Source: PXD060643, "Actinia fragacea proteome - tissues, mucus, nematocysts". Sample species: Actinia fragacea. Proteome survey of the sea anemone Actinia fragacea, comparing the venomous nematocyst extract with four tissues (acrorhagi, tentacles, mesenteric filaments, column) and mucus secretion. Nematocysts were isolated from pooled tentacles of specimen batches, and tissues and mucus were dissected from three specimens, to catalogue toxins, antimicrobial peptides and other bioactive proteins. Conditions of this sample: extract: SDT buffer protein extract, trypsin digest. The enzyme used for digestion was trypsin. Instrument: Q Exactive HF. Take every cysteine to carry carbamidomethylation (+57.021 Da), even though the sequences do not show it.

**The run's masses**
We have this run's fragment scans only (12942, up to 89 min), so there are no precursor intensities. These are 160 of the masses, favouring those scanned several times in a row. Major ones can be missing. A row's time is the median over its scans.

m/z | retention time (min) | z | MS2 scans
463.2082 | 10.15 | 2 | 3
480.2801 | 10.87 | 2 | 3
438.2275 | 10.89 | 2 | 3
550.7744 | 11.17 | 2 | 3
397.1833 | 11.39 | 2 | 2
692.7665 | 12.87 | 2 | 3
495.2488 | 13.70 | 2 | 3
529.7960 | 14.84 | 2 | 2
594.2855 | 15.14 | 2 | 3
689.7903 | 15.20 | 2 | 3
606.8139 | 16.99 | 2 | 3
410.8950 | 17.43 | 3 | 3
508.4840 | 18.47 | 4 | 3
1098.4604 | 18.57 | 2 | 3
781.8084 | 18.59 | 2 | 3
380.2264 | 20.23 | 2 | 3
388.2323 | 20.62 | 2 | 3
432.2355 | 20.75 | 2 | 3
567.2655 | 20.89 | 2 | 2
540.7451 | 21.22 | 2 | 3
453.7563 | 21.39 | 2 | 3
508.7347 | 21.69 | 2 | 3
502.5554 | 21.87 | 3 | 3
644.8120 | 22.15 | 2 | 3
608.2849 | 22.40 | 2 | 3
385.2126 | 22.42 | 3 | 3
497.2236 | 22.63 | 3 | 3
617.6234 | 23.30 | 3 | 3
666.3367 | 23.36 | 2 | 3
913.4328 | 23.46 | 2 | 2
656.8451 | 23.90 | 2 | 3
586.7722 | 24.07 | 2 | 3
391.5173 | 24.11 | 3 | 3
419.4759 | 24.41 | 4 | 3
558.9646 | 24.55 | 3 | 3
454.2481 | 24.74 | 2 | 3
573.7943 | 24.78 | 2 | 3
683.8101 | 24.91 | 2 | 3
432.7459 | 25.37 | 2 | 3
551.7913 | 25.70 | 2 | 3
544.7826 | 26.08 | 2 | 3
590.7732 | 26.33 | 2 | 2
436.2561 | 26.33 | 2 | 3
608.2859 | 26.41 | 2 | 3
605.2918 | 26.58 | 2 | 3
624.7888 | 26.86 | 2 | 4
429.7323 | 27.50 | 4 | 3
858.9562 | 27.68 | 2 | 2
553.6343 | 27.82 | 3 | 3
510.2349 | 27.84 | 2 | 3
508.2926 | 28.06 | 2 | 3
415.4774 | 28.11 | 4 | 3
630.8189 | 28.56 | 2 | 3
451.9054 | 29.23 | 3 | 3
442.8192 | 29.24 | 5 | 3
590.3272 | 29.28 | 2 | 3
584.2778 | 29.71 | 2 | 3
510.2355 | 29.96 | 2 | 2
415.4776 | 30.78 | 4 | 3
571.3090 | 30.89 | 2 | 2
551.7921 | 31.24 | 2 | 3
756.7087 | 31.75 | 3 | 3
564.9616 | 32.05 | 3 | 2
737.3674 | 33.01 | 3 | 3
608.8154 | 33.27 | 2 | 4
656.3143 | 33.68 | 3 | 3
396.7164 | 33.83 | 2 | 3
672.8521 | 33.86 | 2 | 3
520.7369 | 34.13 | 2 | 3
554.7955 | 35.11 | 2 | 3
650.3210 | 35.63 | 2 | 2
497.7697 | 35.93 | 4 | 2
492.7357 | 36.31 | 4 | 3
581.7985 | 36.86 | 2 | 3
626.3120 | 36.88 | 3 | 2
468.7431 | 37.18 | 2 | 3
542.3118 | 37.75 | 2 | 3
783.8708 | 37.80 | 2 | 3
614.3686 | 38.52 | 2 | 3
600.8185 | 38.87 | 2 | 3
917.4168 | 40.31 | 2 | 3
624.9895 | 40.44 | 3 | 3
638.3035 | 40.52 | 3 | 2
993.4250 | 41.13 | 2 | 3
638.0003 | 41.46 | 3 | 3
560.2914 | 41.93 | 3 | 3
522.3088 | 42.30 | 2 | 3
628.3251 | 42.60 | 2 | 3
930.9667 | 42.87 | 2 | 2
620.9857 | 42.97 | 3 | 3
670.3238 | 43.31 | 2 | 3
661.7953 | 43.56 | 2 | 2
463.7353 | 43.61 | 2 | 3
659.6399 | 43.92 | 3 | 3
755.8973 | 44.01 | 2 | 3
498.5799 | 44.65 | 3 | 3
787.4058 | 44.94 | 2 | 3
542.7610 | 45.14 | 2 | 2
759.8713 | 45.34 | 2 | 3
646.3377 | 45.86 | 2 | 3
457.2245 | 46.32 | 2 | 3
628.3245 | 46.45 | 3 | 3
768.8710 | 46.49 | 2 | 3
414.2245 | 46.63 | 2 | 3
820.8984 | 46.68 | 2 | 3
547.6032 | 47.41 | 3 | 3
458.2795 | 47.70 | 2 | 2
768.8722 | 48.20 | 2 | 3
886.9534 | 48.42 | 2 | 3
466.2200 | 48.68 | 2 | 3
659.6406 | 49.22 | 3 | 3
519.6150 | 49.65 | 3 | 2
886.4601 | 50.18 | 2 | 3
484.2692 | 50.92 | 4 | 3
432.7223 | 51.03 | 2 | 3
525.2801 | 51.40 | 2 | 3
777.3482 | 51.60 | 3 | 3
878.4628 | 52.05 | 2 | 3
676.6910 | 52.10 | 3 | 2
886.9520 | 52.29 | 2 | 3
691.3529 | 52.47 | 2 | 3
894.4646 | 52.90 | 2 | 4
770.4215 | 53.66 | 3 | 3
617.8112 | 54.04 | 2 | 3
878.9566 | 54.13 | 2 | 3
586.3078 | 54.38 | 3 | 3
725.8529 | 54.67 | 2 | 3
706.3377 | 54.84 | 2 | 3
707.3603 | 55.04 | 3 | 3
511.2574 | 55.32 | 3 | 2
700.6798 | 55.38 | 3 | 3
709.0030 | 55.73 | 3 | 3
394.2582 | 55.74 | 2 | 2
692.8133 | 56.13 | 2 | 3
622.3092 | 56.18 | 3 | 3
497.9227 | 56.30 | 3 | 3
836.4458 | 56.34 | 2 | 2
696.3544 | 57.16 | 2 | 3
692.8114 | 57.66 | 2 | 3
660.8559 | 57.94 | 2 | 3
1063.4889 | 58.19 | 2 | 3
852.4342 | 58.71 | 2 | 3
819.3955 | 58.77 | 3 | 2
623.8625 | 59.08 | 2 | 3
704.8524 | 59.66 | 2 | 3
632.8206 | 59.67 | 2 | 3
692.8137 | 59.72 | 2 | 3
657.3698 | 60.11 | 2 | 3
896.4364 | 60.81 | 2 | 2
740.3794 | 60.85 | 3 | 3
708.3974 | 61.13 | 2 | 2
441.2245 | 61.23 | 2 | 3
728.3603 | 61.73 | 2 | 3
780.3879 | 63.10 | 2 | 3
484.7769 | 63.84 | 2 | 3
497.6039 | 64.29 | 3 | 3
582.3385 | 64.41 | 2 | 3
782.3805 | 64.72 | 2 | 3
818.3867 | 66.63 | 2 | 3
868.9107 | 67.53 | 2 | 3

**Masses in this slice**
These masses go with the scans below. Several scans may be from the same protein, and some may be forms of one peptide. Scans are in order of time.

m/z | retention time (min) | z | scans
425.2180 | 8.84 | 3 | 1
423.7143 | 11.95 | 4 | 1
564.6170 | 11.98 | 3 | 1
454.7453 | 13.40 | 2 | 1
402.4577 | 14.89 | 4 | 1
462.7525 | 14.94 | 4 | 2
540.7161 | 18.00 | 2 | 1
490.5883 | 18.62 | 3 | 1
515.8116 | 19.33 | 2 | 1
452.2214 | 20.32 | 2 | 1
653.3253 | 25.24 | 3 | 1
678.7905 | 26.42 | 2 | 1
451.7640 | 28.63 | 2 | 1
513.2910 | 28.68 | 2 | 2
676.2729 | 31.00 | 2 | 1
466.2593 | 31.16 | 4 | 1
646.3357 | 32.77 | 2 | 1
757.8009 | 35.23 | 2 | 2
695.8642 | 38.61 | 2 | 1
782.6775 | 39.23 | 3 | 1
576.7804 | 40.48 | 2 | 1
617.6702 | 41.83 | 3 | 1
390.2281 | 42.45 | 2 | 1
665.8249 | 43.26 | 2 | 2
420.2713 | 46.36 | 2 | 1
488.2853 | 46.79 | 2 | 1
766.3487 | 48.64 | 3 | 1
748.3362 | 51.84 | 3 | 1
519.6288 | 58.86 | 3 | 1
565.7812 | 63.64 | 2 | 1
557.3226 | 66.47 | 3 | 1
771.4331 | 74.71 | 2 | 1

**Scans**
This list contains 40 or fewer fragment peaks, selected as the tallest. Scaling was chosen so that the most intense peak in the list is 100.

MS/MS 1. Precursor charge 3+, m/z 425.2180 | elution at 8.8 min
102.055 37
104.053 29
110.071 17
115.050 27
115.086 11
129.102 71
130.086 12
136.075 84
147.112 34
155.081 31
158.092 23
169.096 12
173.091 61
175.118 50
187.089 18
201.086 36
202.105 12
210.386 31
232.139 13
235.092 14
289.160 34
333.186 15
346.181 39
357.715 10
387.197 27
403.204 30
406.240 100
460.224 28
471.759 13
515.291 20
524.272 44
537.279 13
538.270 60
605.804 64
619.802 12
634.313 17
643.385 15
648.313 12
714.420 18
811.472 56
Peak labels: 102.055 = E immonium, 104.053 = M immonium, 158.092 = y1-NH3, 173.091 = a2, 175.118 = y1, 201.086 = b2, 357.715 = y6²⁺, 387.197 = y3, 406.240 = y7²⁺, 471.759 = y8²⁺, 515.291 = y4, 537.279 = y9²⁺, 643.385 = y5, 714.420 = y6, 811.472 = y7
Leading candidate: AEMMPAKKPDR (0.99)
Protein: Microtubule-associated protein futsch-like (LOC116298974, A0A6P8ICI1, Actinia tenebrosa)

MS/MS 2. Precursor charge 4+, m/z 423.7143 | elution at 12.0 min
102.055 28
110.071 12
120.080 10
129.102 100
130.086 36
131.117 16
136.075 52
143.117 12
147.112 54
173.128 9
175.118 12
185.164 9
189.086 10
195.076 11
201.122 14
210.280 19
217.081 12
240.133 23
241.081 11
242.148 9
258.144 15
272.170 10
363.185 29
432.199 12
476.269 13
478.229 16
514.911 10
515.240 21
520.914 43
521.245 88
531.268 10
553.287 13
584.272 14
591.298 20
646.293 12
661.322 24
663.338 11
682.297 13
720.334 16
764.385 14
Peak labels: 102.055 = E immonium, 129.102 = y1-H2O, 130.086 = y1-NH3, 147.112 = y1, 242.148 = b2, 258.144 = y2-H2O, 363.185 = y3, 476.269 = y4, 553.287 = y9²⁺, 591.298 = y5, 661.322 = y11²⁺, 720.334 = y6
Leading candidate: LQESEKEKEDLSEK (0.99)
Protein: Radixin-like (LOC116303168, A0A6P8IQI0, Actinia tenebrosa)

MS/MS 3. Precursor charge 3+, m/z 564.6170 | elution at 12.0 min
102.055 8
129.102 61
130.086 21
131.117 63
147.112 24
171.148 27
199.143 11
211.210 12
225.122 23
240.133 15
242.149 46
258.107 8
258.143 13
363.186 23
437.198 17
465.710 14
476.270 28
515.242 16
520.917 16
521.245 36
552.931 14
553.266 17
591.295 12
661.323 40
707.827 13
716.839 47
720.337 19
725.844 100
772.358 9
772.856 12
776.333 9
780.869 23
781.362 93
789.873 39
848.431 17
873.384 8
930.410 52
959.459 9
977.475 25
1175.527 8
Same neutral mass as scan 2, at another charge and at about the same time. Recurring here: that scan's b2, y1, y3, y4, y5, y6 and y11²⁺.
Peak labels: 102.055 = E immonium, 129.102 = y1-H2O, 130.086 = y1-NH3, 147.112 = y1, 225.122 = b2-NH3, 242.149 = b2, 258.107 = int. QE, 258.143 = y2-H2O, 363.186 = y3, 476.270 = y4, 591.295 = y5, 661.323 = y11²⁺, 716.839 = y12-H2O²⁺, 720.337 = y6, 725.844 = y12²⁺, 780.869 = y13-H2O²⁺, 781.362 = y13-NH3²⁺, 789.873 = y13²⁺, 848.431 = y7, 959.459 = y8-H2O, 977.475 = y8
Leading candidate: LQESEKEKEDLSEK (0.99)
Protein: Radixin-like (LOC116303168, A0A6P8IQI0, Actinia tenebrosa)

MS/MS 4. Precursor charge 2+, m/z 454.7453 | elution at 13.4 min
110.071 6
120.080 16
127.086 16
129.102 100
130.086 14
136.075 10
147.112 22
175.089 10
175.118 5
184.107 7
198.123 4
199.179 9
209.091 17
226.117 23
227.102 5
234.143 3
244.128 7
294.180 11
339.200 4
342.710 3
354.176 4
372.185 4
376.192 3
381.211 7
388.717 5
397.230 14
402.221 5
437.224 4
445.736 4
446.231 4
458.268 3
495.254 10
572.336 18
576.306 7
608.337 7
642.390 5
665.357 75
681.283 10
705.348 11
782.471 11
Peak labels: 120.080 = F immonium, 129.102 = y1-H2O, 130.086 = y1-NH3, 147.112 = y1, 226.117 = b2-H2O, 227.102 = b2-NH3, 244.128 = b2, 294.180 = y2, 372.185 = int. GINS, 381.211 = y3, 388.717 = y7-NH3²⁺, 397.230 = y7²⁺, 445.736 = precursor-H2O²⁺, 446.231 = precursor-NH3²⁺, 495.254 = y4, 608.337 = y5, 665.357 = y6
Leading candidate: DKGINSFK (0.99)
Protein: dihydropyrimidinase (LOC116307765, A0A6P8JAU8, Actinia tenebrosa)

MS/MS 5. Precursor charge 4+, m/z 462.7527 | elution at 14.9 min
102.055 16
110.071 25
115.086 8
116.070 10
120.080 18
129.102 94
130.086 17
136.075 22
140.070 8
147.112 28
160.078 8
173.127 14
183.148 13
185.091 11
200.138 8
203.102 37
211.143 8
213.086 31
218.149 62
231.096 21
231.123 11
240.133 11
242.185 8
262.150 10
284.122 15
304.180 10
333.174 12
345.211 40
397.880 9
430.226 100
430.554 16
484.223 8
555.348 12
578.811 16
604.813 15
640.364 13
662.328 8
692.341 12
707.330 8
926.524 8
Peak labels: 102.055 = E immonium, 110.071 = H immonium, 129.102 = y1-H2O, 130.086 = y1-NH3, 147.112 = y1, 200.138 = y2-H2O, 218.149 = y2, 242.185 = b2, 284.122 = int. PDA, 304.180 = b5²⁺, 333.174 = y3, 430.226 = y4, 604.813 = b10²⁺, 640.364 = y6
Leading candidate: LKHVETEEKNPLPDAK (0.90)
Protein: Microtubule-associated protein futsch-like (LOC116298974, A0A6P8ICI1, Actinia tenebrosa)

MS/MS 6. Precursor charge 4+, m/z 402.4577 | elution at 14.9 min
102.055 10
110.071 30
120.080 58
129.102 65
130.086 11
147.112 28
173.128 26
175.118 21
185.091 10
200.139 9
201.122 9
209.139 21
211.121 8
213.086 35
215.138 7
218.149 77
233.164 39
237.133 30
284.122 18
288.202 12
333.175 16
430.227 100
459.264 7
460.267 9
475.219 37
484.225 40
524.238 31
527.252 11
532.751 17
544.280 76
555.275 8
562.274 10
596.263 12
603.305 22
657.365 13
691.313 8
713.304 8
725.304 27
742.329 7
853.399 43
Relative to scan 5, this peptide measures about 241.18 Da lighter. The peaks in common include scan 5's y1, y2, y3 and y4. Shifted by that mass, divided by the ion's charge: scan 5's b10²⁺ to 484.225 (b8²⁺ here).
Peak labels: 102.055 = E immonium, 110.071 = H immonium, 129.102 = y1-H2O, 130.086 = y1-NH3, 147.112 = y1, 185.091 = int. PD-CO, 200.139 = y2-H2O, 201.122 = y2-NH3, 209.139 = a2, 213.086 = int. PD, 218.149 = y2, 237.133 = b2, 284.122 = int. PDA, 333.175 = y3, 430.227 = y4, 475.219 = b8-H2O²⁺, 484.225 = b8²⁺, 524.238 = b9-NH3²⁺, 532.751 = b9²⁺, 596.263 = b5, 725.304 = b6, 853.399 = b7
Leading candidate: HVETEEKNPLPDAK (0.99)
Protein: Microtubule-associated protein futsch-like (LOC116298974, A0A6P8ICI1, Actinia tenebrosa)

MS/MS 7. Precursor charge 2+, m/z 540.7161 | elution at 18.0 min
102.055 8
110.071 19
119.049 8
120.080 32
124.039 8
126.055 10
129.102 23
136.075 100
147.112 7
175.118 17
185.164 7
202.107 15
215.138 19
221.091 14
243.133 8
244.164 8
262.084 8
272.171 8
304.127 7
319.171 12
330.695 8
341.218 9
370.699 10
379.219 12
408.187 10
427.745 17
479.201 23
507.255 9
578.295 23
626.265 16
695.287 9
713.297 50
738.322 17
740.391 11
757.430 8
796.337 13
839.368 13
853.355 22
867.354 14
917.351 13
Peak labels: 120.080 = F immonium, 136.075 = Y immonium, 175.118 = y1, 221.091 = b2, 304.127 = b3-CH4SO, 319.171 = y3, 479.201 = y4, 626.265 = y5, 695.287 = y6-H2O, 713.297 = y6, 796.337 = y7-CH4SO, 853.355 = y8-CH4SO, 917.351 = y8
Leading candidate: YGM[Oxidation]SFCSGR (0.99)
Protein: Trefoil factor 2-like (LOC116305200, A0A6P8IY78, Actinia tenebrosa)

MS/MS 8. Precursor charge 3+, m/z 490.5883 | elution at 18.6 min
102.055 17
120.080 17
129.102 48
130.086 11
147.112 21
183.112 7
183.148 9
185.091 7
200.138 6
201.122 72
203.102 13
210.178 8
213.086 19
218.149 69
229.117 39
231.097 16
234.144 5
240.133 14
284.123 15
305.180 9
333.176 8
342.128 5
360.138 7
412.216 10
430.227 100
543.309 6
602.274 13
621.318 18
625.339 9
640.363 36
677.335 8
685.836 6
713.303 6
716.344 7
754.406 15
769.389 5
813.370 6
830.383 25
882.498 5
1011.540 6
Relative to scan 6, the neutral mass is about 137.06 Da lighter. The peaks in common include scan 6's y1, y2, y3 and y4. Shifted by that mass: scan 6's b7 to 716.344 (b6 here).
Peak labels: 102.055 = E immonium, 129.102 = y1-H2O, 130.086 = y1-NH3, 147.112 = y1, 185.091 = int. PD-CO, 200.138 = y2-H2O, 201.122 = a2, 203.102 = int. ET-CO, 213.086 = int. PD, 218.149 = y2, 229.117 = b2, 231.097 = int. ET, 284.123 = int. PDA, 333.176 = y3, 342.128 = int. ETE-H2O, 360.138 = int. ETE, 412.216 = y4-H2O, 430.227 = y4, 543.309 = y5, 621.318 = y11²⁺, 640.363 = y6, 685.836 = y12²⁺, 716.344 = b6, 754.406 = y7, 830.383 = b7, 882.498 = y8, 1011.540 = y9
Leading candidate: VETEEKNPLPDAK (0.99)
Protein: Microtubule-associated protein futsch-like (LOC116298974, A0A6P8ICI1, Actinia tenebrosa)

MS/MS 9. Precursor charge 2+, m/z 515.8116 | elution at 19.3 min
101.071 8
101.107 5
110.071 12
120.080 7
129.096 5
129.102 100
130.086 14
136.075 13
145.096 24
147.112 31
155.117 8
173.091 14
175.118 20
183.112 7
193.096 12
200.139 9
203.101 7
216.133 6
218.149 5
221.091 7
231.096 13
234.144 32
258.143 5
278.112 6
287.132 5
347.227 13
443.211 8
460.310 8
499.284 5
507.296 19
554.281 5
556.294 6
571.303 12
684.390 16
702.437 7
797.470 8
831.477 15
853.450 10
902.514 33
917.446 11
Peak labels: 101.107 = a1, 129.102 = y1-H2O, 130.086 = y1-NH3, 147.112 = y1, 183.112 = b2-NH3, 200.139 = b2, 216.133 = y2-H2O, 234.144 = y2, 347.227 = y3, 443.211 = int. AEEI, 460.310 = y4, 507.296 = precursor-NH3²⁺, 554.281 = b5-NH3, 571.303 = b5, 684.390 = b6, 702.437 = y6, 797.470 = b7, 831.477 = y7, 902.514 = y8
Leading candidate: KAEEILLSK (0.99)
Protein: Aspartate aminotransferase, mitochondrial (LOC116288528, A0A6P8H6T5, Actinia tenebrosa)

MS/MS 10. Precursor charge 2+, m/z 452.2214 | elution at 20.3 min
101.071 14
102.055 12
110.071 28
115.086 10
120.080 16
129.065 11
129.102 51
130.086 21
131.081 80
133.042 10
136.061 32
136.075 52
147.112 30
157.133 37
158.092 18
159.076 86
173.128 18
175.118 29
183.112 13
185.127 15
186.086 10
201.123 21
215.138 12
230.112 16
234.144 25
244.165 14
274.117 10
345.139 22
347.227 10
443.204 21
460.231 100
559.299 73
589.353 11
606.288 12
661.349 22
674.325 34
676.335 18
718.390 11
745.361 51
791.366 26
Peak labels: 131.081 = a2, 158.092 = y1-NH3, 159.076 = b2, 175.118 = y1, 230.112 = b3, 345.139 = b4, 443.204 = y4-NH3, 460.231 = y4, 559.299 = y5, 674.325 = y6, 745.361 = y7
Leading candidate: SAADVPGMR (0.99)
Protein: Uncharacterized protein LOC116290940 isoform X2 (LOC116290940, A0A6P8HMQ2, Actinia tenebrosa)

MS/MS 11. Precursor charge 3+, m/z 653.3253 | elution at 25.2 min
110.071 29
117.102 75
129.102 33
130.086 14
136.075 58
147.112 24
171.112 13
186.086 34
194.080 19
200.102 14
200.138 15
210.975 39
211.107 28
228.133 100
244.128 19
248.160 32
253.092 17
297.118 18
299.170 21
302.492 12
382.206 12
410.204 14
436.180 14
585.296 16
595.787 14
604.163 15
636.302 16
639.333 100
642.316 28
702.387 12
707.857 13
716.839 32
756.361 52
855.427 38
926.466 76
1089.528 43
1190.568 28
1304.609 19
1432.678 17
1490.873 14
Peak labels: 110.071 = H immonium, 129.102 = y1-H2O, 130.086 = y1-NH3, 136.075 = Y immonium, 147.112 = y1, 171.112 = int. LG, 186.086 = int. AN, 200.102 = int. QA, 200.138 = a2, 211.107 = b2-NH3, 228.133 = b2, 248.160 = y2, 299.170 = b3, 585.296 = y5, 595.787 = y11²⁺, 642.316 = y6, 716.839 = y14²⁺, 756.361 = y7, 855.427 = y8, 926.466 = y9, 1089.528 = y10, 1190.568 = y11, 1304.609 = y12, 1432.678 = y14
Leading candidate: VQANLGANTYAVNGHAETK (0.90)
Protein: Transcription factor BTF3 (LOC116303855, A0A6P8ISQ4, Actinia tenebrosa)

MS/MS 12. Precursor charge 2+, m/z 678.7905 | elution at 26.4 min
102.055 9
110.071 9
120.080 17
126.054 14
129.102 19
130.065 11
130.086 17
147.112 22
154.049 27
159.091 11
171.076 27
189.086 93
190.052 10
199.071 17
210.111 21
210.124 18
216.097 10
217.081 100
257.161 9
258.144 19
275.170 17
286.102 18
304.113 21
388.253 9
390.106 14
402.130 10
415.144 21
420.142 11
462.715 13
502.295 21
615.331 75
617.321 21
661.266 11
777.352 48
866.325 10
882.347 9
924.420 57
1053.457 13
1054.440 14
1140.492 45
Peak labels: 102.055 = E immonium, 120.080 = F immonium, 129.102 = y1-H2O, 130.086 = y1-NH3, 147.112 = y1, 189.086 = a2, 199.071 = b2-H2O, 217.081 = b2, 257.161 = y2-H2O, 258.144 = y2-NH3, 275.170 = y2, 286.102 = b3-H2O, 304.113 = b3, 388.253 = y3, 390.106 = int. CDN, 415.144 = b4-H2O, 462.715 = y7²⁺, 502.295 = y4, 617.321 = y5, 777.352 = y6, 924.420 = y7, 1053.457 = y8, 1140.492 = y9
Leading candidate: SESEFCDNLQK (0.99)
Protein: Nck-associated protein 1 homolog isoform X2 (LOC116294716, A0A6P8I037, Actinia tenebrosa)

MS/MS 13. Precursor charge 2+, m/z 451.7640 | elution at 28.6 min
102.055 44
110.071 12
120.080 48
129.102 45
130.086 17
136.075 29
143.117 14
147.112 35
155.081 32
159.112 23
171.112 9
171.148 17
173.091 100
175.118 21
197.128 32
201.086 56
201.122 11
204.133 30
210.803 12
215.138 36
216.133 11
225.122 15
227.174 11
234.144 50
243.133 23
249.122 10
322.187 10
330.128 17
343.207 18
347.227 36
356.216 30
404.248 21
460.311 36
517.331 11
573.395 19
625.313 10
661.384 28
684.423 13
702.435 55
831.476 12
Against scan 9, the neutral mass is about 128.10 Da lighter. The peaks in common include scan 9's y1, y2, y3, y4, y6 and y7.
Peak labels: 102.055 = E immonium, 129.102 = y1-H2O, 130.086 = y1-NH3, 147.112 = y1, 173.091 = a2, 201.086 = b2, 201.122 = int. LS, 215.138 = int. EI-CO, 216.133 = y2-H2O, 225.122 = int. EI-H2O, 227.174 = int. IL, 234.144 = y2, 243.133 = int. EI, 330.128 = b3, 343.207 = y6-NH3²⁺, 347.227 = y3, 356.216 = int. EIL, 460.311 = y4, 573.395 = y5, 684.423 = y6-H2O, 702.435 = y6, 831.476 = y7
Leading candidate: AEEILLSK (0.99)
Protein: Aspartate aminotransferase, mitochondrial (LOC116288528, A0A6P8H6T5, Actinia tenebrosa)

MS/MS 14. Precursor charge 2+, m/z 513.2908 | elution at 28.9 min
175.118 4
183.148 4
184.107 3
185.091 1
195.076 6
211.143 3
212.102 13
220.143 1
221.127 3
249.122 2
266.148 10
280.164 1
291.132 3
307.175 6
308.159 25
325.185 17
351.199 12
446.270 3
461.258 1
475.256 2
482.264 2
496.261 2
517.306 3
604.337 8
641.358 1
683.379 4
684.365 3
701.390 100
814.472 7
Peak labels: 175.118 = y1, 183.148 = int. PL-CO, 184.107 = a2, 185.091 = int. PS, 195.076 = b2-NH3, 211.143 = int. PL, 212.102 = b2, 307.175 = b3-H2O, 308.159 = b3-NH3, 325.185 = b3, 351.199 = y7²⁺, 446.270 = y4, 517.306 = y5, 604.337 = y6, 683.379 = y7-H2O, 684.365 = y7-NH3, 701.390 = y7, 814.472 = y8
Leading candidate: NPLPSAGTLR (0.99)
Protein: Microtubule-associated protein futsch-like (LOC116298974, A0A6P8ICI1, Actinia tenebrosa)

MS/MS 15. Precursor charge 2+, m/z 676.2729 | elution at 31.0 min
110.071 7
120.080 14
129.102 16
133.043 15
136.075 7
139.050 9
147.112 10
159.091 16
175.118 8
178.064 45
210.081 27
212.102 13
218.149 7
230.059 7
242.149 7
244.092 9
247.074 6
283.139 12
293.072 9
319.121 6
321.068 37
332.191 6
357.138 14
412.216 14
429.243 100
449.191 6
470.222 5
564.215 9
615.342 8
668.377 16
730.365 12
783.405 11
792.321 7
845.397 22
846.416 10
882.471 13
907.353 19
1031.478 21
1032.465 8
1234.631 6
Peak labels: 129.102 = y1-H2O, 133.043 = a1, 147.112 = y1, 159.091 = W immonium, 212.102 = int. PN, 218.149 = y2, 283.139 = int. PNA, 293.072 = a2, 321.068 = b2, 332.191 = y3, 412.216 = y4-NH3, 429.243 = y4, 615.342 = y6, 730.365 = y7, 845.397 = y8, 1031.478 = y9
Leading candidate: CCWDDSVPNAK (0.99)
Protein: Trefoil factor 2-like (LOC116305200, A0A6P8IY78, Actinia tenebrosa)

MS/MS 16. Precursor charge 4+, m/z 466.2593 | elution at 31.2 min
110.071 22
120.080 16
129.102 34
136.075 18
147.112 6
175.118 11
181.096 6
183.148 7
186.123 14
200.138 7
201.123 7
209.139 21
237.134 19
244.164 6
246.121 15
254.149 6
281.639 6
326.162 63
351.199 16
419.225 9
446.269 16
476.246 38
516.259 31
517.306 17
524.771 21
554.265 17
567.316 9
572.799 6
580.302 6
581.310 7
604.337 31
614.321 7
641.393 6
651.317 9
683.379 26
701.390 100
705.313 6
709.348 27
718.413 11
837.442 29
Against scan 14, the neutral mass is about 836.44 Da heavier. Recurring here: that scan's y1, y4, y5, y6, y7 and y7²⁺.
Peak labels: 110.071 = H immonium, 175.118 = y1, 186.123 = y3-H2O²⁺, 209.139 = a2, 237.134 = b2, 351.199 = y7²⁺, 419.225 = b7²⁺, 446.269 = y4, 476.246 = b8²⁺, 516.259 = b9-NH3²⁺, 517.306 = y5, 524.771 = b9²⁺, 572.799 = b10-NH3²⁺, 580.302 = b5, 581.310 = b10²⁺, 604.337 = y6, 683.379 = y7-H2O, 701.390 = y7, 709.348 = b6, 837.442 = b7
Leading candidate: HVETLEKNPLPSAGTLR (0.99)
Protein: Microtubule-associated protein futsch-like (LOC116298974, A0A6P8ICI1, Actinia tenebrosa)

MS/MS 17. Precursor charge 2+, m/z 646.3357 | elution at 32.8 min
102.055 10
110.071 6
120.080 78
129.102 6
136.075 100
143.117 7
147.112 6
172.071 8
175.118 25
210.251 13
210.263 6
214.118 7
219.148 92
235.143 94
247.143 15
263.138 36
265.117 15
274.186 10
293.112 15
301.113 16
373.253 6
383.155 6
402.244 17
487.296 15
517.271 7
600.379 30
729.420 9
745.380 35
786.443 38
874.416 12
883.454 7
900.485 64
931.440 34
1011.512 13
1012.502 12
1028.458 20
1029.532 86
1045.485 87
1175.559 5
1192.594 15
Peak labels: 102.055 = E immonium, 136.075 = Y immonium, 172.071 = int. NG, 175.118 = y1, 214.118 = int. NV, 235.143 = a2, 263.138 = b2, 265.117 = int. YE-CO, 274.186 = y2, 293.112 = int. YE, 301.113 = int. ENG, 373.253 = y3, 487.296 = y4, 600.379 = y5, 729.420 = y6, 786.443 = y7, 883.454 = y8-NH3, 900.485 = y8, 1011.512 = y9-H2O, 1012.502 = y9-NH3, 1029.532 = y9, 1175.559 = y10-NH3, 1192.594 = y10
Leading candidate: VYENGELNVVR (0.99)
Protein: dihydropyrimidinase (LOC116307765, A0A6P8JAU8, Actinia tenebrosa)

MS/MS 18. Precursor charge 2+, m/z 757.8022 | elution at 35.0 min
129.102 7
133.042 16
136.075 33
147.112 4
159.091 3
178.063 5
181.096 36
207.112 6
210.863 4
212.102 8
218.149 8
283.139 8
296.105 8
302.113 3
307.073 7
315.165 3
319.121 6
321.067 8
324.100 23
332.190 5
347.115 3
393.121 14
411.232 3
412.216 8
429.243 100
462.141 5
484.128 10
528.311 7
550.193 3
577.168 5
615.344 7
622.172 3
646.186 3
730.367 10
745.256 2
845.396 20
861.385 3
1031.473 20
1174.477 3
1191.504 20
Relative to scan 15, the neutral mass is about 163.06 Da heavier. The peaks in common include scan 15's y1, y2, y3, y4, y6, y7, y8 and y9. Shifted by that mass: scan 15's b2 to 484.128 (b3 here).
Peak labels: 129.102 = y1-H2O, 133.042 = C(cam) immonium, 136.075 = Y immonium, 147.112 = y1, 159.091 = W immonium, 212.102 = int. PN, 218.149 = y2, 283.139 = int. PNA, 296.105 = a2, 302.113 = int. WD, 315.165 = y3-NH3, 319.121 = int. CW-CO, 321.067 = int. CC, 324.100 = b2, 332.190 = y3, 347.115 = int. CW, 411.232 = y4-H2O, 412.216 = y4-NH3, 429.243 = y4, 462.141 = int. CWD, 484.128 = b3, 528.311 = y5, 577.168 = int. CWDD, 615.344 = y6, 622.172 = int. CCWD, 730.367 = y7, 845.396 = y8, 1031.473 = y9, 1174.477 = y10-NH3, 1191.504 = y10
Leading candidate: YCCWDDSVPNAK (0.99)
Protein: Trefoil factor 2-like (LOC116305200, A0A6P8IY78, Actinia tenebrosa)

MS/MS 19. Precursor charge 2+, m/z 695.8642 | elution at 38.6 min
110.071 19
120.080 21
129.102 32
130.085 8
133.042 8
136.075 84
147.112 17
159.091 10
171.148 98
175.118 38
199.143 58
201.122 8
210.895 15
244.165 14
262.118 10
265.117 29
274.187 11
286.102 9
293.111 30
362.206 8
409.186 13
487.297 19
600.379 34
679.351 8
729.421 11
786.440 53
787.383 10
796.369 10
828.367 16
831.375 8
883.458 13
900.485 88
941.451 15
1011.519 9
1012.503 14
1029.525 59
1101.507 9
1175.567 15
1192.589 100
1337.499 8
Relative to scan 17, this peptide measures about 99.06 Da heavier. Recurring here: scan 17's y2, y4, y5, y6, y7, y8, y9 and y10.
Peak labels: 136.075 = Y immonium, 171.148 = a2, 175.118 = y1, 199.143 = b2, 265.117 = int. YE-CO, 274.187 = y2, 293.111 = int. YE, 362.206 = b3, 487.297 = y4, 600.379 = y5, 729.421 = y6, 786.440 = y7, 883.458 = y8-NH3, 900.485 = y8, 1011.519 = y9-H2O, 1012.503 = y9-NH3, 1029.525 = y9, 1175.567 = y10-NH3, 1192.589 = y10
Leading candidate: VVYENGELNVVR (0.90)
Protein: dihydropyrimidinase (LOC116307765, A0A6P8JAU8, Actinia tenebrosa)

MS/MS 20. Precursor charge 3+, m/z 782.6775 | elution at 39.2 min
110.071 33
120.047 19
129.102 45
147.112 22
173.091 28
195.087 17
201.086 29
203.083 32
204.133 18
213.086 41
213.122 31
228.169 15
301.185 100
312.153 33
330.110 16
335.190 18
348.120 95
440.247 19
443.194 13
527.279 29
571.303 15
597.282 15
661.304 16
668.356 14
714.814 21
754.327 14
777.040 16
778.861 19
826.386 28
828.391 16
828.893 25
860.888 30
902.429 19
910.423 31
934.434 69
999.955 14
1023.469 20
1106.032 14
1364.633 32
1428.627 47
Peak labels: 129.102 = y1-H2O, 147.112 = y1, 173.091 = a2, 201.086 = b2, 312.153 = int. PDV, 330.110 = b3-H2O, 335.190 = y3, 348.120 = b3, 440.247 = int. PDVK, 443.194 = int. MPDV, 597.282 = y5, 714.814 = y13²⁺, 778.861 = y14²⁺, 826.386 = y7, 828.391 = y15²⁺, 828.893 = y15²⁺+i, 902.429 = y17-CH4SO²⁺, 934.434 = y17²⁺, 999.955 = y18²⁺, 1364.633 = y13-CH4SO, 1428.627 = y13
Leading candidate: AEM[Oxidation]MPDVKPDM[Oxidation]SGVTQFDSTK (0.90)
Protein: Microtubule-associated protein futsch-like (LOC116298974, A0A6P8ICI1, Actinia tenebrosa)

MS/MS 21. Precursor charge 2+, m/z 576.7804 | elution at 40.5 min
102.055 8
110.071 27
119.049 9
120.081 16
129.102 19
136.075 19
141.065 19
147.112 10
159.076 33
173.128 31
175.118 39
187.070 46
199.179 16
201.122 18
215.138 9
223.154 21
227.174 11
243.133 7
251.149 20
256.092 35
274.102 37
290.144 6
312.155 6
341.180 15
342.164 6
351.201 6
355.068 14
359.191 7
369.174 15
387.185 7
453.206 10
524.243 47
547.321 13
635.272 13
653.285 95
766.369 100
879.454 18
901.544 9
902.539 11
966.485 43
Peak labels: 102.055 = E immonium, 136.075 = Y immonium, 159.076 = a2, 173.128 = int. SL-CO, 175.118 = y1, 187.070 = b2, 199.179 = int. LL-CO, 201.122 = int. SL, 215.138 = int. LE-CO, 227.174 = int. LL, 243.133 = int. LE, 256.092 = b3-H2O, 274.102 = b3, 290.144 = y2, 359.191 = a4, 369.174 = b4-H2O, 387.185 = b4, 453.206 = y3, 524.243 = y4, 635.272 = y5-H2O, 653.285 = y5, 766.369 = y6, 879.454 = y7, 966.485 = y8
Leading candidate: GESLLEAYDR (0.99)
Protein: dihydropyrimidinase (LOC116307765, A0A6P8JAU8, Actinia tenebrosa)

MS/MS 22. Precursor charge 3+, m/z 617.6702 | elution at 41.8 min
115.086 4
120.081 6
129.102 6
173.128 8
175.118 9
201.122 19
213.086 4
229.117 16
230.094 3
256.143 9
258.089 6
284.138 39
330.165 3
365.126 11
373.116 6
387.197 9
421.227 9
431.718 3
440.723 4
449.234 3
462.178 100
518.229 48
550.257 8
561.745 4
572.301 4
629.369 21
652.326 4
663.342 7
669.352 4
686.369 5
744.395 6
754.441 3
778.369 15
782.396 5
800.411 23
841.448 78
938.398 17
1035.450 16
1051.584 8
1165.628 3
Peak labels: 175.118 = y1, 201.122 = a2, 229.117 = b2, 330.165 = b3, 421.227 = y7²⁺, 440.723 = b8-NH3²⁺, 449.234 = b8²⁺, 629.369 = y5, 686.369 = b6, 744.395 = y6, 782.396 = b14²⁺, 800.411 = b7, 841.448 = y7, 1051.584 = y9, 1165.628 = y10
Leading candidate: VETEVKNPLPDVQNIR (0.99)
Protein: Microtubule-associated protein futsch-like (LOC116298974, A0A6P8ICI1, Actinia tenebrosa)

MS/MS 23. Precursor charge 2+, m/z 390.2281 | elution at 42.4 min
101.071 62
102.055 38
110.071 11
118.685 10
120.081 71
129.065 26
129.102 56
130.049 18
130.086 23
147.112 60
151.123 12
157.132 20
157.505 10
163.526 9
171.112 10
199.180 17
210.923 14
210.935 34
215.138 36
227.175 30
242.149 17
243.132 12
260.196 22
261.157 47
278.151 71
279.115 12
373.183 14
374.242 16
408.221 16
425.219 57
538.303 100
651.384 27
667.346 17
Peak labels: 101.071 = a2, 120.081 = F immonium, 129.065 = b2, 129.102 = y1-H2O, 130.086 = y1-NH3, 147.112 = y1, 199.180 = int. IL-CO, 227.175 = int. IL, 242.149 = b3, 261.157 = int. LF, 278.151 = y2, 279.115 = int. FM, 374.242 = int. ILF, 425.219 = y3, 538.303 = y4, 651.384 = y5
Leading candidate: GAILFMK (0.98)
Protein: Uncharacterized protein LOC116290842 (LOC116290842, A0A6P8HFQ7, Actinia tenebrosa)

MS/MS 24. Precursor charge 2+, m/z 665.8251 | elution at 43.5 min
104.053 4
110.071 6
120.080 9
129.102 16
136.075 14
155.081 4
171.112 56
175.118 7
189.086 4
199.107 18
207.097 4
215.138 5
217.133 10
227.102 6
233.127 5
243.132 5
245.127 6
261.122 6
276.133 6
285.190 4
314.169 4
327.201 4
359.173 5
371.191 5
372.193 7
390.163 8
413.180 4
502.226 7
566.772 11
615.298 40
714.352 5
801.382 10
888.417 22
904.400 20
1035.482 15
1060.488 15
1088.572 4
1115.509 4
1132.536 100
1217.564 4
Peak labels: 120.080 = F immonium, 136.075 = Y immonium, 171.112 = a2, 175.118 = y1, 199.107 = b2, 217.133 = int. PF-CO, 245.127 = int. PF, 566.772 = y9²⁺, 615.298 = y10²⁺, 714.352 = y5, 801.382 = y6, 888.417 = y7, 1035.482 = y8, 1115.509 = y9-NH3, 1132.536 = y9
Leading candidate: TPPFSSYVYNR (0.99)
Protein: dihydropyrimidinase (LOC116307765, A0A6P8JAU8, Actinia tenebrosa)

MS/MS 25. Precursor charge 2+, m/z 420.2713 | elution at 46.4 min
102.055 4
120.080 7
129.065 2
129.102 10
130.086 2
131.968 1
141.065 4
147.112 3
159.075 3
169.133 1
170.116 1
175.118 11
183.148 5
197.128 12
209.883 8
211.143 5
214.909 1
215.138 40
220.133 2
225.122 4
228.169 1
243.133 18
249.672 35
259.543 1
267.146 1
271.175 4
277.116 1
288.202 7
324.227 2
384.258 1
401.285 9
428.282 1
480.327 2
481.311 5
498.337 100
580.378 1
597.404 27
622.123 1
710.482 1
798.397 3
Peak labels: 102.055 = a1, 169.133 = int. VP-CO, 175.118 = y1, 183.148 = int. PL-CO, 197.128 = int. VP, 211.143 = int. PL, 215.138 = a2, 225.122 = b2-H2O, 243.133 = b2, 249.672 = y4²⁺, 271.175 = y2-NH3, 288.202 = y2, 324.227 = int. PLL, 384.258 = y3-NH3, 401.285 = y3, 480.327 = y4-H2O, 481.311 = y4-NH3, 498.337 = y4, 580.378 = y5-NH3, 597.404 = y5, 710.482 = y6
Leading candidate: EIVPLLR (0.99)
Protein: Uncharacterized protein LOC116290940 isoform X2 (LOC116290940, A0A6P8HMQ2, Actinia tenebrosa)

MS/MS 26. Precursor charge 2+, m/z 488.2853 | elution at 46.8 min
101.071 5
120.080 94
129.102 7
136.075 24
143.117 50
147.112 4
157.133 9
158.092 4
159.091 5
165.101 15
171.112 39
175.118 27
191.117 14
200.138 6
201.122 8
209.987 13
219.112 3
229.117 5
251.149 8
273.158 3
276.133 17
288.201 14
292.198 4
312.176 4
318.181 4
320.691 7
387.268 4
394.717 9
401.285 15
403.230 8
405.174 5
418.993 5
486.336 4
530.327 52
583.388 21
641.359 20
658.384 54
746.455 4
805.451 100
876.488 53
Peak labels: 101.071 = Q immonium, 120.080 = F immonium, 143.117 = a2, 158.092 = y1-NH3, 171.112 = b2, 175.118 = y1, 191.117 = int. AF-CO, 219.112 = int. AF, 276.133 = int. FQ, 288.201 = y2, 318.181 = b3, 320.691 = y5-H2O²⁺, 394.717 = y6-NH3²⁺, 401.285 = y3, 403.230 = y6²⁺, 405.174 = int. FQE, 530.327 = y4, 641.359 = y5-NH3, 658.384 = y5, 805.451 = y6, 876.488 = y7
Leading candidate: VAFQELIR (0.99)
Protein: Uncharacterized protein LOC116290940 isoform X2 (LOC116290940, A0A6P8HMQ2, Actinia tenebrosa)

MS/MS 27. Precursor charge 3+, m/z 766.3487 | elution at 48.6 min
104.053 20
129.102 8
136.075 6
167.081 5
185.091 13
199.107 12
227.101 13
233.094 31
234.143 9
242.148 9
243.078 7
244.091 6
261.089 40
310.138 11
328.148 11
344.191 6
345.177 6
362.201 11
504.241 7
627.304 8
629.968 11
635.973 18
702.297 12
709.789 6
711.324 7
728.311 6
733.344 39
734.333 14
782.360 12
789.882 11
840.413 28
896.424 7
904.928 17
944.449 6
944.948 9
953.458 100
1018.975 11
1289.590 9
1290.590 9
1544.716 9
Peak labels: 104.053 = M immonium, 129.102 = y1-H2O, 199.107 = int. PE-CO, 227.101 = int. PE, 233.094 = a2, 234.143 = y2, 243.078 = b2-H2O, 244.091 = int. DQ, 261.089 = b2, 310.138 = int. PET-H2O, 328.148 = int. PET, 344.191 = y3-H2O, 345.177 = y3-NH3, 362.201 = y3, 627.304 = y11²⁺, 635.973 = y17³⁺, 711.324 = y6, 733.344 = y13²⁺, 782.360 = y7, 789.882 = y14²⁺, 840.413 = y15²⁺, 896.424 = y16-NH3²⁺, 904.928 = y16²⁺, 944.449 = y17-H2O²⁺, 944.948 = y17-NH3²⁺, 953.458 = y17²⁺, 1018.975 = y18²⁺
Leading candidate: EMMPETLPDRSEVASFDQSK (0.90)
Protein: Microtubule-associated protein futsch-like (LOC116298974, A0A6P8ICI1, Actinia tenebrosa)

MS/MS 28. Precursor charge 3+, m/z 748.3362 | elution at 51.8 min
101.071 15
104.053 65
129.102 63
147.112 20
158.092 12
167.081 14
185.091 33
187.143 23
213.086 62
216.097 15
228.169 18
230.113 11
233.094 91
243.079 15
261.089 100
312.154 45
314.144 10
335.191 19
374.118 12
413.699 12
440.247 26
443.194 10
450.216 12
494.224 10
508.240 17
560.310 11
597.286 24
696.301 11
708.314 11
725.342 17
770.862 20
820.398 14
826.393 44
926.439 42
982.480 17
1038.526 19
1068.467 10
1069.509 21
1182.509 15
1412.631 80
Relative to scan 20, the neutral mass is about 103.02 Da lighter. The peaks in common include scan 20's y1, y3, y5 and y7.
Peak labels: 101.071 = Q immonium, 104.053 = M immonium, 129.102 = y1-H2O, 147.112 = y1, 185.091 = int. PD-CO, 213.086 = int. PD, 228.169 = int. VK, 230.113 = int. TQ, 233.094 = a2, 243.079 = b2-H2O, 261.089 = b2, 312.154 = int. PDV, 335.191 = y3, 374.118 = b3-H2O, 413.699 = y7²⁺, 440.247 = int. PDVK, 443.194 = int. MPDV, 450.216 = y4, 597.286 = y5, 708.314 = y6-NH3, 725.342 = y6, 770.862 = y14²⁺, 820.398 = y15²⁺, 826.393 = y7, 926.439 = y17²⁺, 982.480 = y9, 1069.509 = y10, 1412.631 = y13
Leading candidate: EMMPDVKPDMSGVTQFDSTK (0.99)
Protein: Microtubule-associated protein futsch-like (LOC116298974, A0A6P8ICI1, Actinia tenebrosa)

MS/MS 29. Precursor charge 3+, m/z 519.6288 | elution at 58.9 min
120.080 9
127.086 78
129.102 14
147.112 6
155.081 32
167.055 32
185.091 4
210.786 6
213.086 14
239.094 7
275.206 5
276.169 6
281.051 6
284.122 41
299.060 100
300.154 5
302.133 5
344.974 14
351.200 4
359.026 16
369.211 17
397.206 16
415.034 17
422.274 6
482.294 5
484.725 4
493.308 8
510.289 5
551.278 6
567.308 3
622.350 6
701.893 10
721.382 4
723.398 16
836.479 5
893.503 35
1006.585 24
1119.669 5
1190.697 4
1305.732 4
Peak labels: 120.080 = F immonium, 127.086 = a2, 129.102 = y1-H2O, 147.112 = y1, 155.081 = b2, 185.091 = int. PD-CO, 213.086 = int. PD, 275.206 = y2, 276.169 = int. FK, 284.122 = int. PDA, 300.154 = int. DAI, 302.133 = int. TEA, 397.206 = int. PDAI, 422.274 = y3, 493.308 = y4, 510.289 = int. PDAIL, 551.278 = b6, 567.308 = int. PDAILG, 622.350 = y5, 701.893 = y13²⁺, 721.382 = b8, 723.398 = y6, 836.479 = y7, 893.503 = y8, 1006.585 = y9, 1119.669 = y10, 1190.697 = y11, 1305.732 = y12
Leading candidate: GPPDAILGITEAFKK (0.99)
Protein: Aspartate aminotransferase, mitochondrial (LOC116288528, A0A6P8H6T5, Actinia tenebrosa)

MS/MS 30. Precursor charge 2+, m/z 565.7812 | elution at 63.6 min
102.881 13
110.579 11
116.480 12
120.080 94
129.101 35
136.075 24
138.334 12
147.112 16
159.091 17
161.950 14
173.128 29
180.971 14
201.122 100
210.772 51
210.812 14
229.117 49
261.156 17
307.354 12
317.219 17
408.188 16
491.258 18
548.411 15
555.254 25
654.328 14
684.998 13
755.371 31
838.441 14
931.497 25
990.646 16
Peak labels: 120.080 = F immonium, 129.101 = y1-H2O, 147.112 = y1, 201.122 = a2, 229.117 = b2, 261.156 = y2, 408.188 = y3, 491.258 = y4-CH4SO, 555.254 = y4, 654.328 = y5, 755.371 = y6, 838.441 = y7-CH4SO
Leading candidate: DLFTVFM[Oxidation]NK (0.99)
Protein: Uncharacterized protein LOC116290940 isoform X2 (LOC116290940, A0A6P8HMQ2, Actinia tenebrosa)

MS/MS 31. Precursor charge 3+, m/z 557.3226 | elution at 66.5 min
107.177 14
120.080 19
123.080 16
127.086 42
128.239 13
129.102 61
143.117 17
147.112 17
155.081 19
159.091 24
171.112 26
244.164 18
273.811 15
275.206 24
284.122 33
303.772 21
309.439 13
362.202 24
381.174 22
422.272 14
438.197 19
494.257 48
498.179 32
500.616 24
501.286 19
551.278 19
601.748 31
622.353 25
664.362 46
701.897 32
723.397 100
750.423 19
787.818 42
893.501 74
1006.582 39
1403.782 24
Relative to scan 29, this peptide measures about 113.08 Da heavier. The peaks in common include scan 29's y1, y2, y3, y5, y6, y8, y9 and y13²⁺. Shifted by that mass: that scan's b6 to 664.362 (b7 here).
Peak labels: 120.080 = F immonium, 127.086 = int. GP-CO, 129.102 = y1-H2O, 143.117 = a2, 147.112 = y1, 155.081 = int. GP, 171.112 = b2, 275.206 = y2, 284.122 = int. PDA, 362.202 = y6²⁺, 381.174 = int. PPDA, 422.272 = y3, 494.257 = int. PPDAI, 500.616 = y14³⁺, 551.278 = b6, 622.353 = y5, 664.362 = b7, 701.897 = y13²⁺, 723.397 = y6, 750.423 = y14²⁺, 893.501 = y8, 1006.582 = y9
Leading candidate: LGPPDAILGITEAFKK (0.99)
Protein: Aspartate aminotransferase, mitochondrial (LOC116288528, A0A6P8H6T5, Actinia tenebrosa)

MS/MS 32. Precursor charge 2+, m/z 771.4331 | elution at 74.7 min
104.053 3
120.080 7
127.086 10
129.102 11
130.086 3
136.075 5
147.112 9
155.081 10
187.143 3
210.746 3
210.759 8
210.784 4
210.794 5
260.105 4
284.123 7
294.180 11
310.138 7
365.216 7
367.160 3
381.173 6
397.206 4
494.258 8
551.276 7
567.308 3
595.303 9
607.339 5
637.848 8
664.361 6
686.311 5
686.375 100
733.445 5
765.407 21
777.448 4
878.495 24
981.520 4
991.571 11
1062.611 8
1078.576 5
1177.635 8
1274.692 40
Compared with scan 31, the neutral mass is about 128.09 Da lighter. Recurring here: that scan's b6, b7 and y1. Moved by the same mass: scan 31's y3 to 294.180 (y2 here), y5 to 494.258 (y4 here), y6 to 595.303 (y5 here), y8 to 765.407 (y7 here), y9 to 878.495 (y8 here).
Peak labels: 120.080 = F immonium, 127.086 = int. GP-CO, 129.102 = y1-H2O, 130.086 = y1-NH3, 147.112 = y1, 155.081 = int. GP, 284.123 = int. PDA, 294.180 = y2, 310.138 = int. PPD, 365.216 = b4, 367.160 = int. GPPD, 381.173 = int. PPDA, 397.206 = int. PDAI, 494.258 = y4, 551.276 = b6, 567.308 = int. PDAILG, 595.303 = y5, 607.339 = int. PPDAIL, 637.848 = y12²⁺, 664.361 = b7, 686.375 = y13²⁺, 765.407 = y7, 777.448 = b8, 878.495 = y8, 991.571 = y9, 1062.611 = y10, 1177.635 = b12, 1274.692 = y12
Leading candidate: LGPPDAILGITEAFK (0.99)
Protein: Aspartate aminotransferase, mitochondrial (LOC116288528, A0A6P8H6T5, Actinia tenebrosa)

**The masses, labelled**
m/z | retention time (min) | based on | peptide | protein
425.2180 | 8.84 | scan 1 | AEMMPAKKPDR | Microtubule-associated protein futsch-like (A0A6P8ICI1)
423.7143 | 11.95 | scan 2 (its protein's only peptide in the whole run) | LQESEKEKEDLSEK | Radixin-like (A0A6P8IQI0) (rests on one peptide)
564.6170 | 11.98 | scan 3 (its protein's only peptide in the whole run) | LQESEKEKEDLSEK | Radixin-like (A0A6P8IQI0) (rests on one peptide)
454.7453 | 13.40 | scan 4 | DKGINSFK | dihydropyrimidinase (A0A6P8JAU8)
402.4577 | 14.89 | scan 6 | HVETEEKNPLPDAK | Microtubule-associated protein futsch-like (A0A6P8ICI1)
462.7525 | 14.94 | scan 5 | LKHVETEEKNPLPDAK | Microtubule-associated protein futsch-like (A0A6P8ICI1)
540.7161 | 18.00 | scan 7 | YGM[Oxidation]SFCSGR | Trefoil factor 2-like (A0A6P8IY78)
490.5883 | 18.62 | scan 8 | VETEEKNPLPDAK | Microtubule-associated protein futsch-like (A0A6P8ICI1)
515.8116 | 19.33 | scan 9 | KAEEILLSK | Aspartate aminotransferase, mitochondrial (A0A6P8H6T5)
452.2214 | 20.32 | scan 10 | SAADVPGMR | Uncharacterized protein LOC116290940 isoform X2 (A0A6P8HMQ2)
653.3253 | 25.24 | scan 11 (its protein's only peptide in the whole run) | VQANLGANTYAVNGHAETK | Transcription factor BTF3 (A0A6P8ISQ4) (rests on one peptide)
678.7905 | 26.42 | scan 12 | SESEFCDNLQK | Nck-associated protein 1 homolog isoform X2 (A0A6P8I037)
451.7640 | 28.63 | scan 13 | AEEILLSK | Aspartate aminotransferase, mitochondrial (A0A6P8H6T5)
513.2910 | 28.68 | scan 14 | NPLPSAGTLR | Microtubule-associated protein futsch-like (A0A6P8ICI1)
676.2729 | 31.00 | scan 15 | CCWDDSVPNAK | Trefoil factor 2-like (A0A6P8IY78)
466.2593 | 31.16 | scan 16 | HVETLEKNPLPSAGTLR | Microtubule-associated protein futsch-like (A0A6P8ICI1)
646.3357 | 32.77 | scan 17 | VYENGELNVVR | dihydropyrimidinase (A0A6P8JAU8)
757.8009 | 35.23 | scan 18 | YCCWDDSVPNAK | Trefoil factor 2-like (A0A6P8IY78)
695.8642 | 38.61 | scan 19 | VVYENGELNVVR | dihydropyrimidinase (A0A6P8JAU8)
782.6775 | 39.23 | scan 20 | AEM[Oxidation]MPDVKPDM[Oxidation]SGVTQFDSTK | Microtubule-associated protein futsch-like (A0A6P8ICI1)
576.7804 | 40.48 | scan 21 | GESLLEAYDR | dihydropyrimidinase (A0A6P8JAU8)
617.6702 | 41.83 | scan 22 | VETEVKNPLPDVQNIR | Microtubule-associated protein futsch-like (A0A6P8ICI1)
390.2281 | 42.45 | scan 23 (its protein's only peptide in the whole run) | GAILFMK | Uncharacterized protein LOC116290842 (A0A6P8HFQ7) (rests on one peptide)
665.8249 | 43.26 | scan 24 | TPPFSSYVYNR | dihydropyrimidinase (A0A6P8JAU8)
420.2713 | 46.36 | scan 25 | EIVPLLR | Uncharacterized protein LOC116290940 isoform X2 (A0A6P8HMQ2)
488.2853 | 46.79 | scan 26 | VAFQELIR | Uncharacterized protein LOC116290940 isoform X2 (A0A6P8HMQ2)
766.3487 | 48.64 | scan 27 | EMMPETLPDRSEVASFDQSK | Microtubule-associated protein futsch-like (A0A6P8ICI1)
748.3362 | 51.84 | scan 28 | EMMPDVKPDMSGVTQFDSTK | Microtubule-associated protein futsch-like (A0A6P8ICI1)
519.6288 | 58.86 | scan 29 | GPPDAILGITEAFKK | Aspartate aminotransferase, mitochondrial (A0A6P8H6T5)
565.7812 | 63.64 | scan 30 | DLFTVFM[Oxidation]NK | Uncharacterized protein LOC116290940 isoform X2 (A0A6P8HMQ2)
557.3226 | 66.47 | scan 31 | LGPPDAILGITEAFKK | Aspartate aminotransferase, mitochondrial (A0A6P8H6T5)
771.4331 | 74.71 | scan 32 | LGPPDAILGITEAFK | Aspartate aminotransferase, mitochondrial (A0A6P8H6T5)

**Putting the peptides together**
- Scans 1, 5, 6, 8, 14, 16, 20, 22, 27 and 28: 10 peptides of Microtubule-associated protein futsch-like (LOC116298974, A0A6P8ICI1, Actinia tenebrosa). These scans cover residues 99-135, 191-201, 250-266, 268-287 and 324-339 of its 348 residues.
- Scans 4, 17, 19, 21 and 24: 5 peptides of dihydropyrimidinase (LOC116307765, A0A6P8JAU8, Actinia tenebrosa). These scans cover residues 107-116, 152-159, 446-457 and 465-475 of its 568 residues.
- Scans 7, 15 and 18: 3 peptides of Trefoil factor 2-like (LOC116305200, A0A6P8IY78, Actinia tenebrosa). These scans cover residues 107-118 and 153-161 of its 171 residues.
- Scans 9, 13, 29, 31 and 32: 5 peptides of Aspartate aminotransferase, mitochondrial (LOC116288528, A0A6P8H6T5, Actinia tenebrosa). These scans cover residues 34-49 and 78-86 of its 281 residues.
- Scans 10, 25, 26 and 30: 4 peptides of Uncharacterized protein LOC116290940 isoform X2 (LOC116290940, A0A6P8HMQ2, Actinia tenebrosa). These scans cover residues 610-617, 744-750, 1262-1270 and 1525-1533 of its 1763 residues.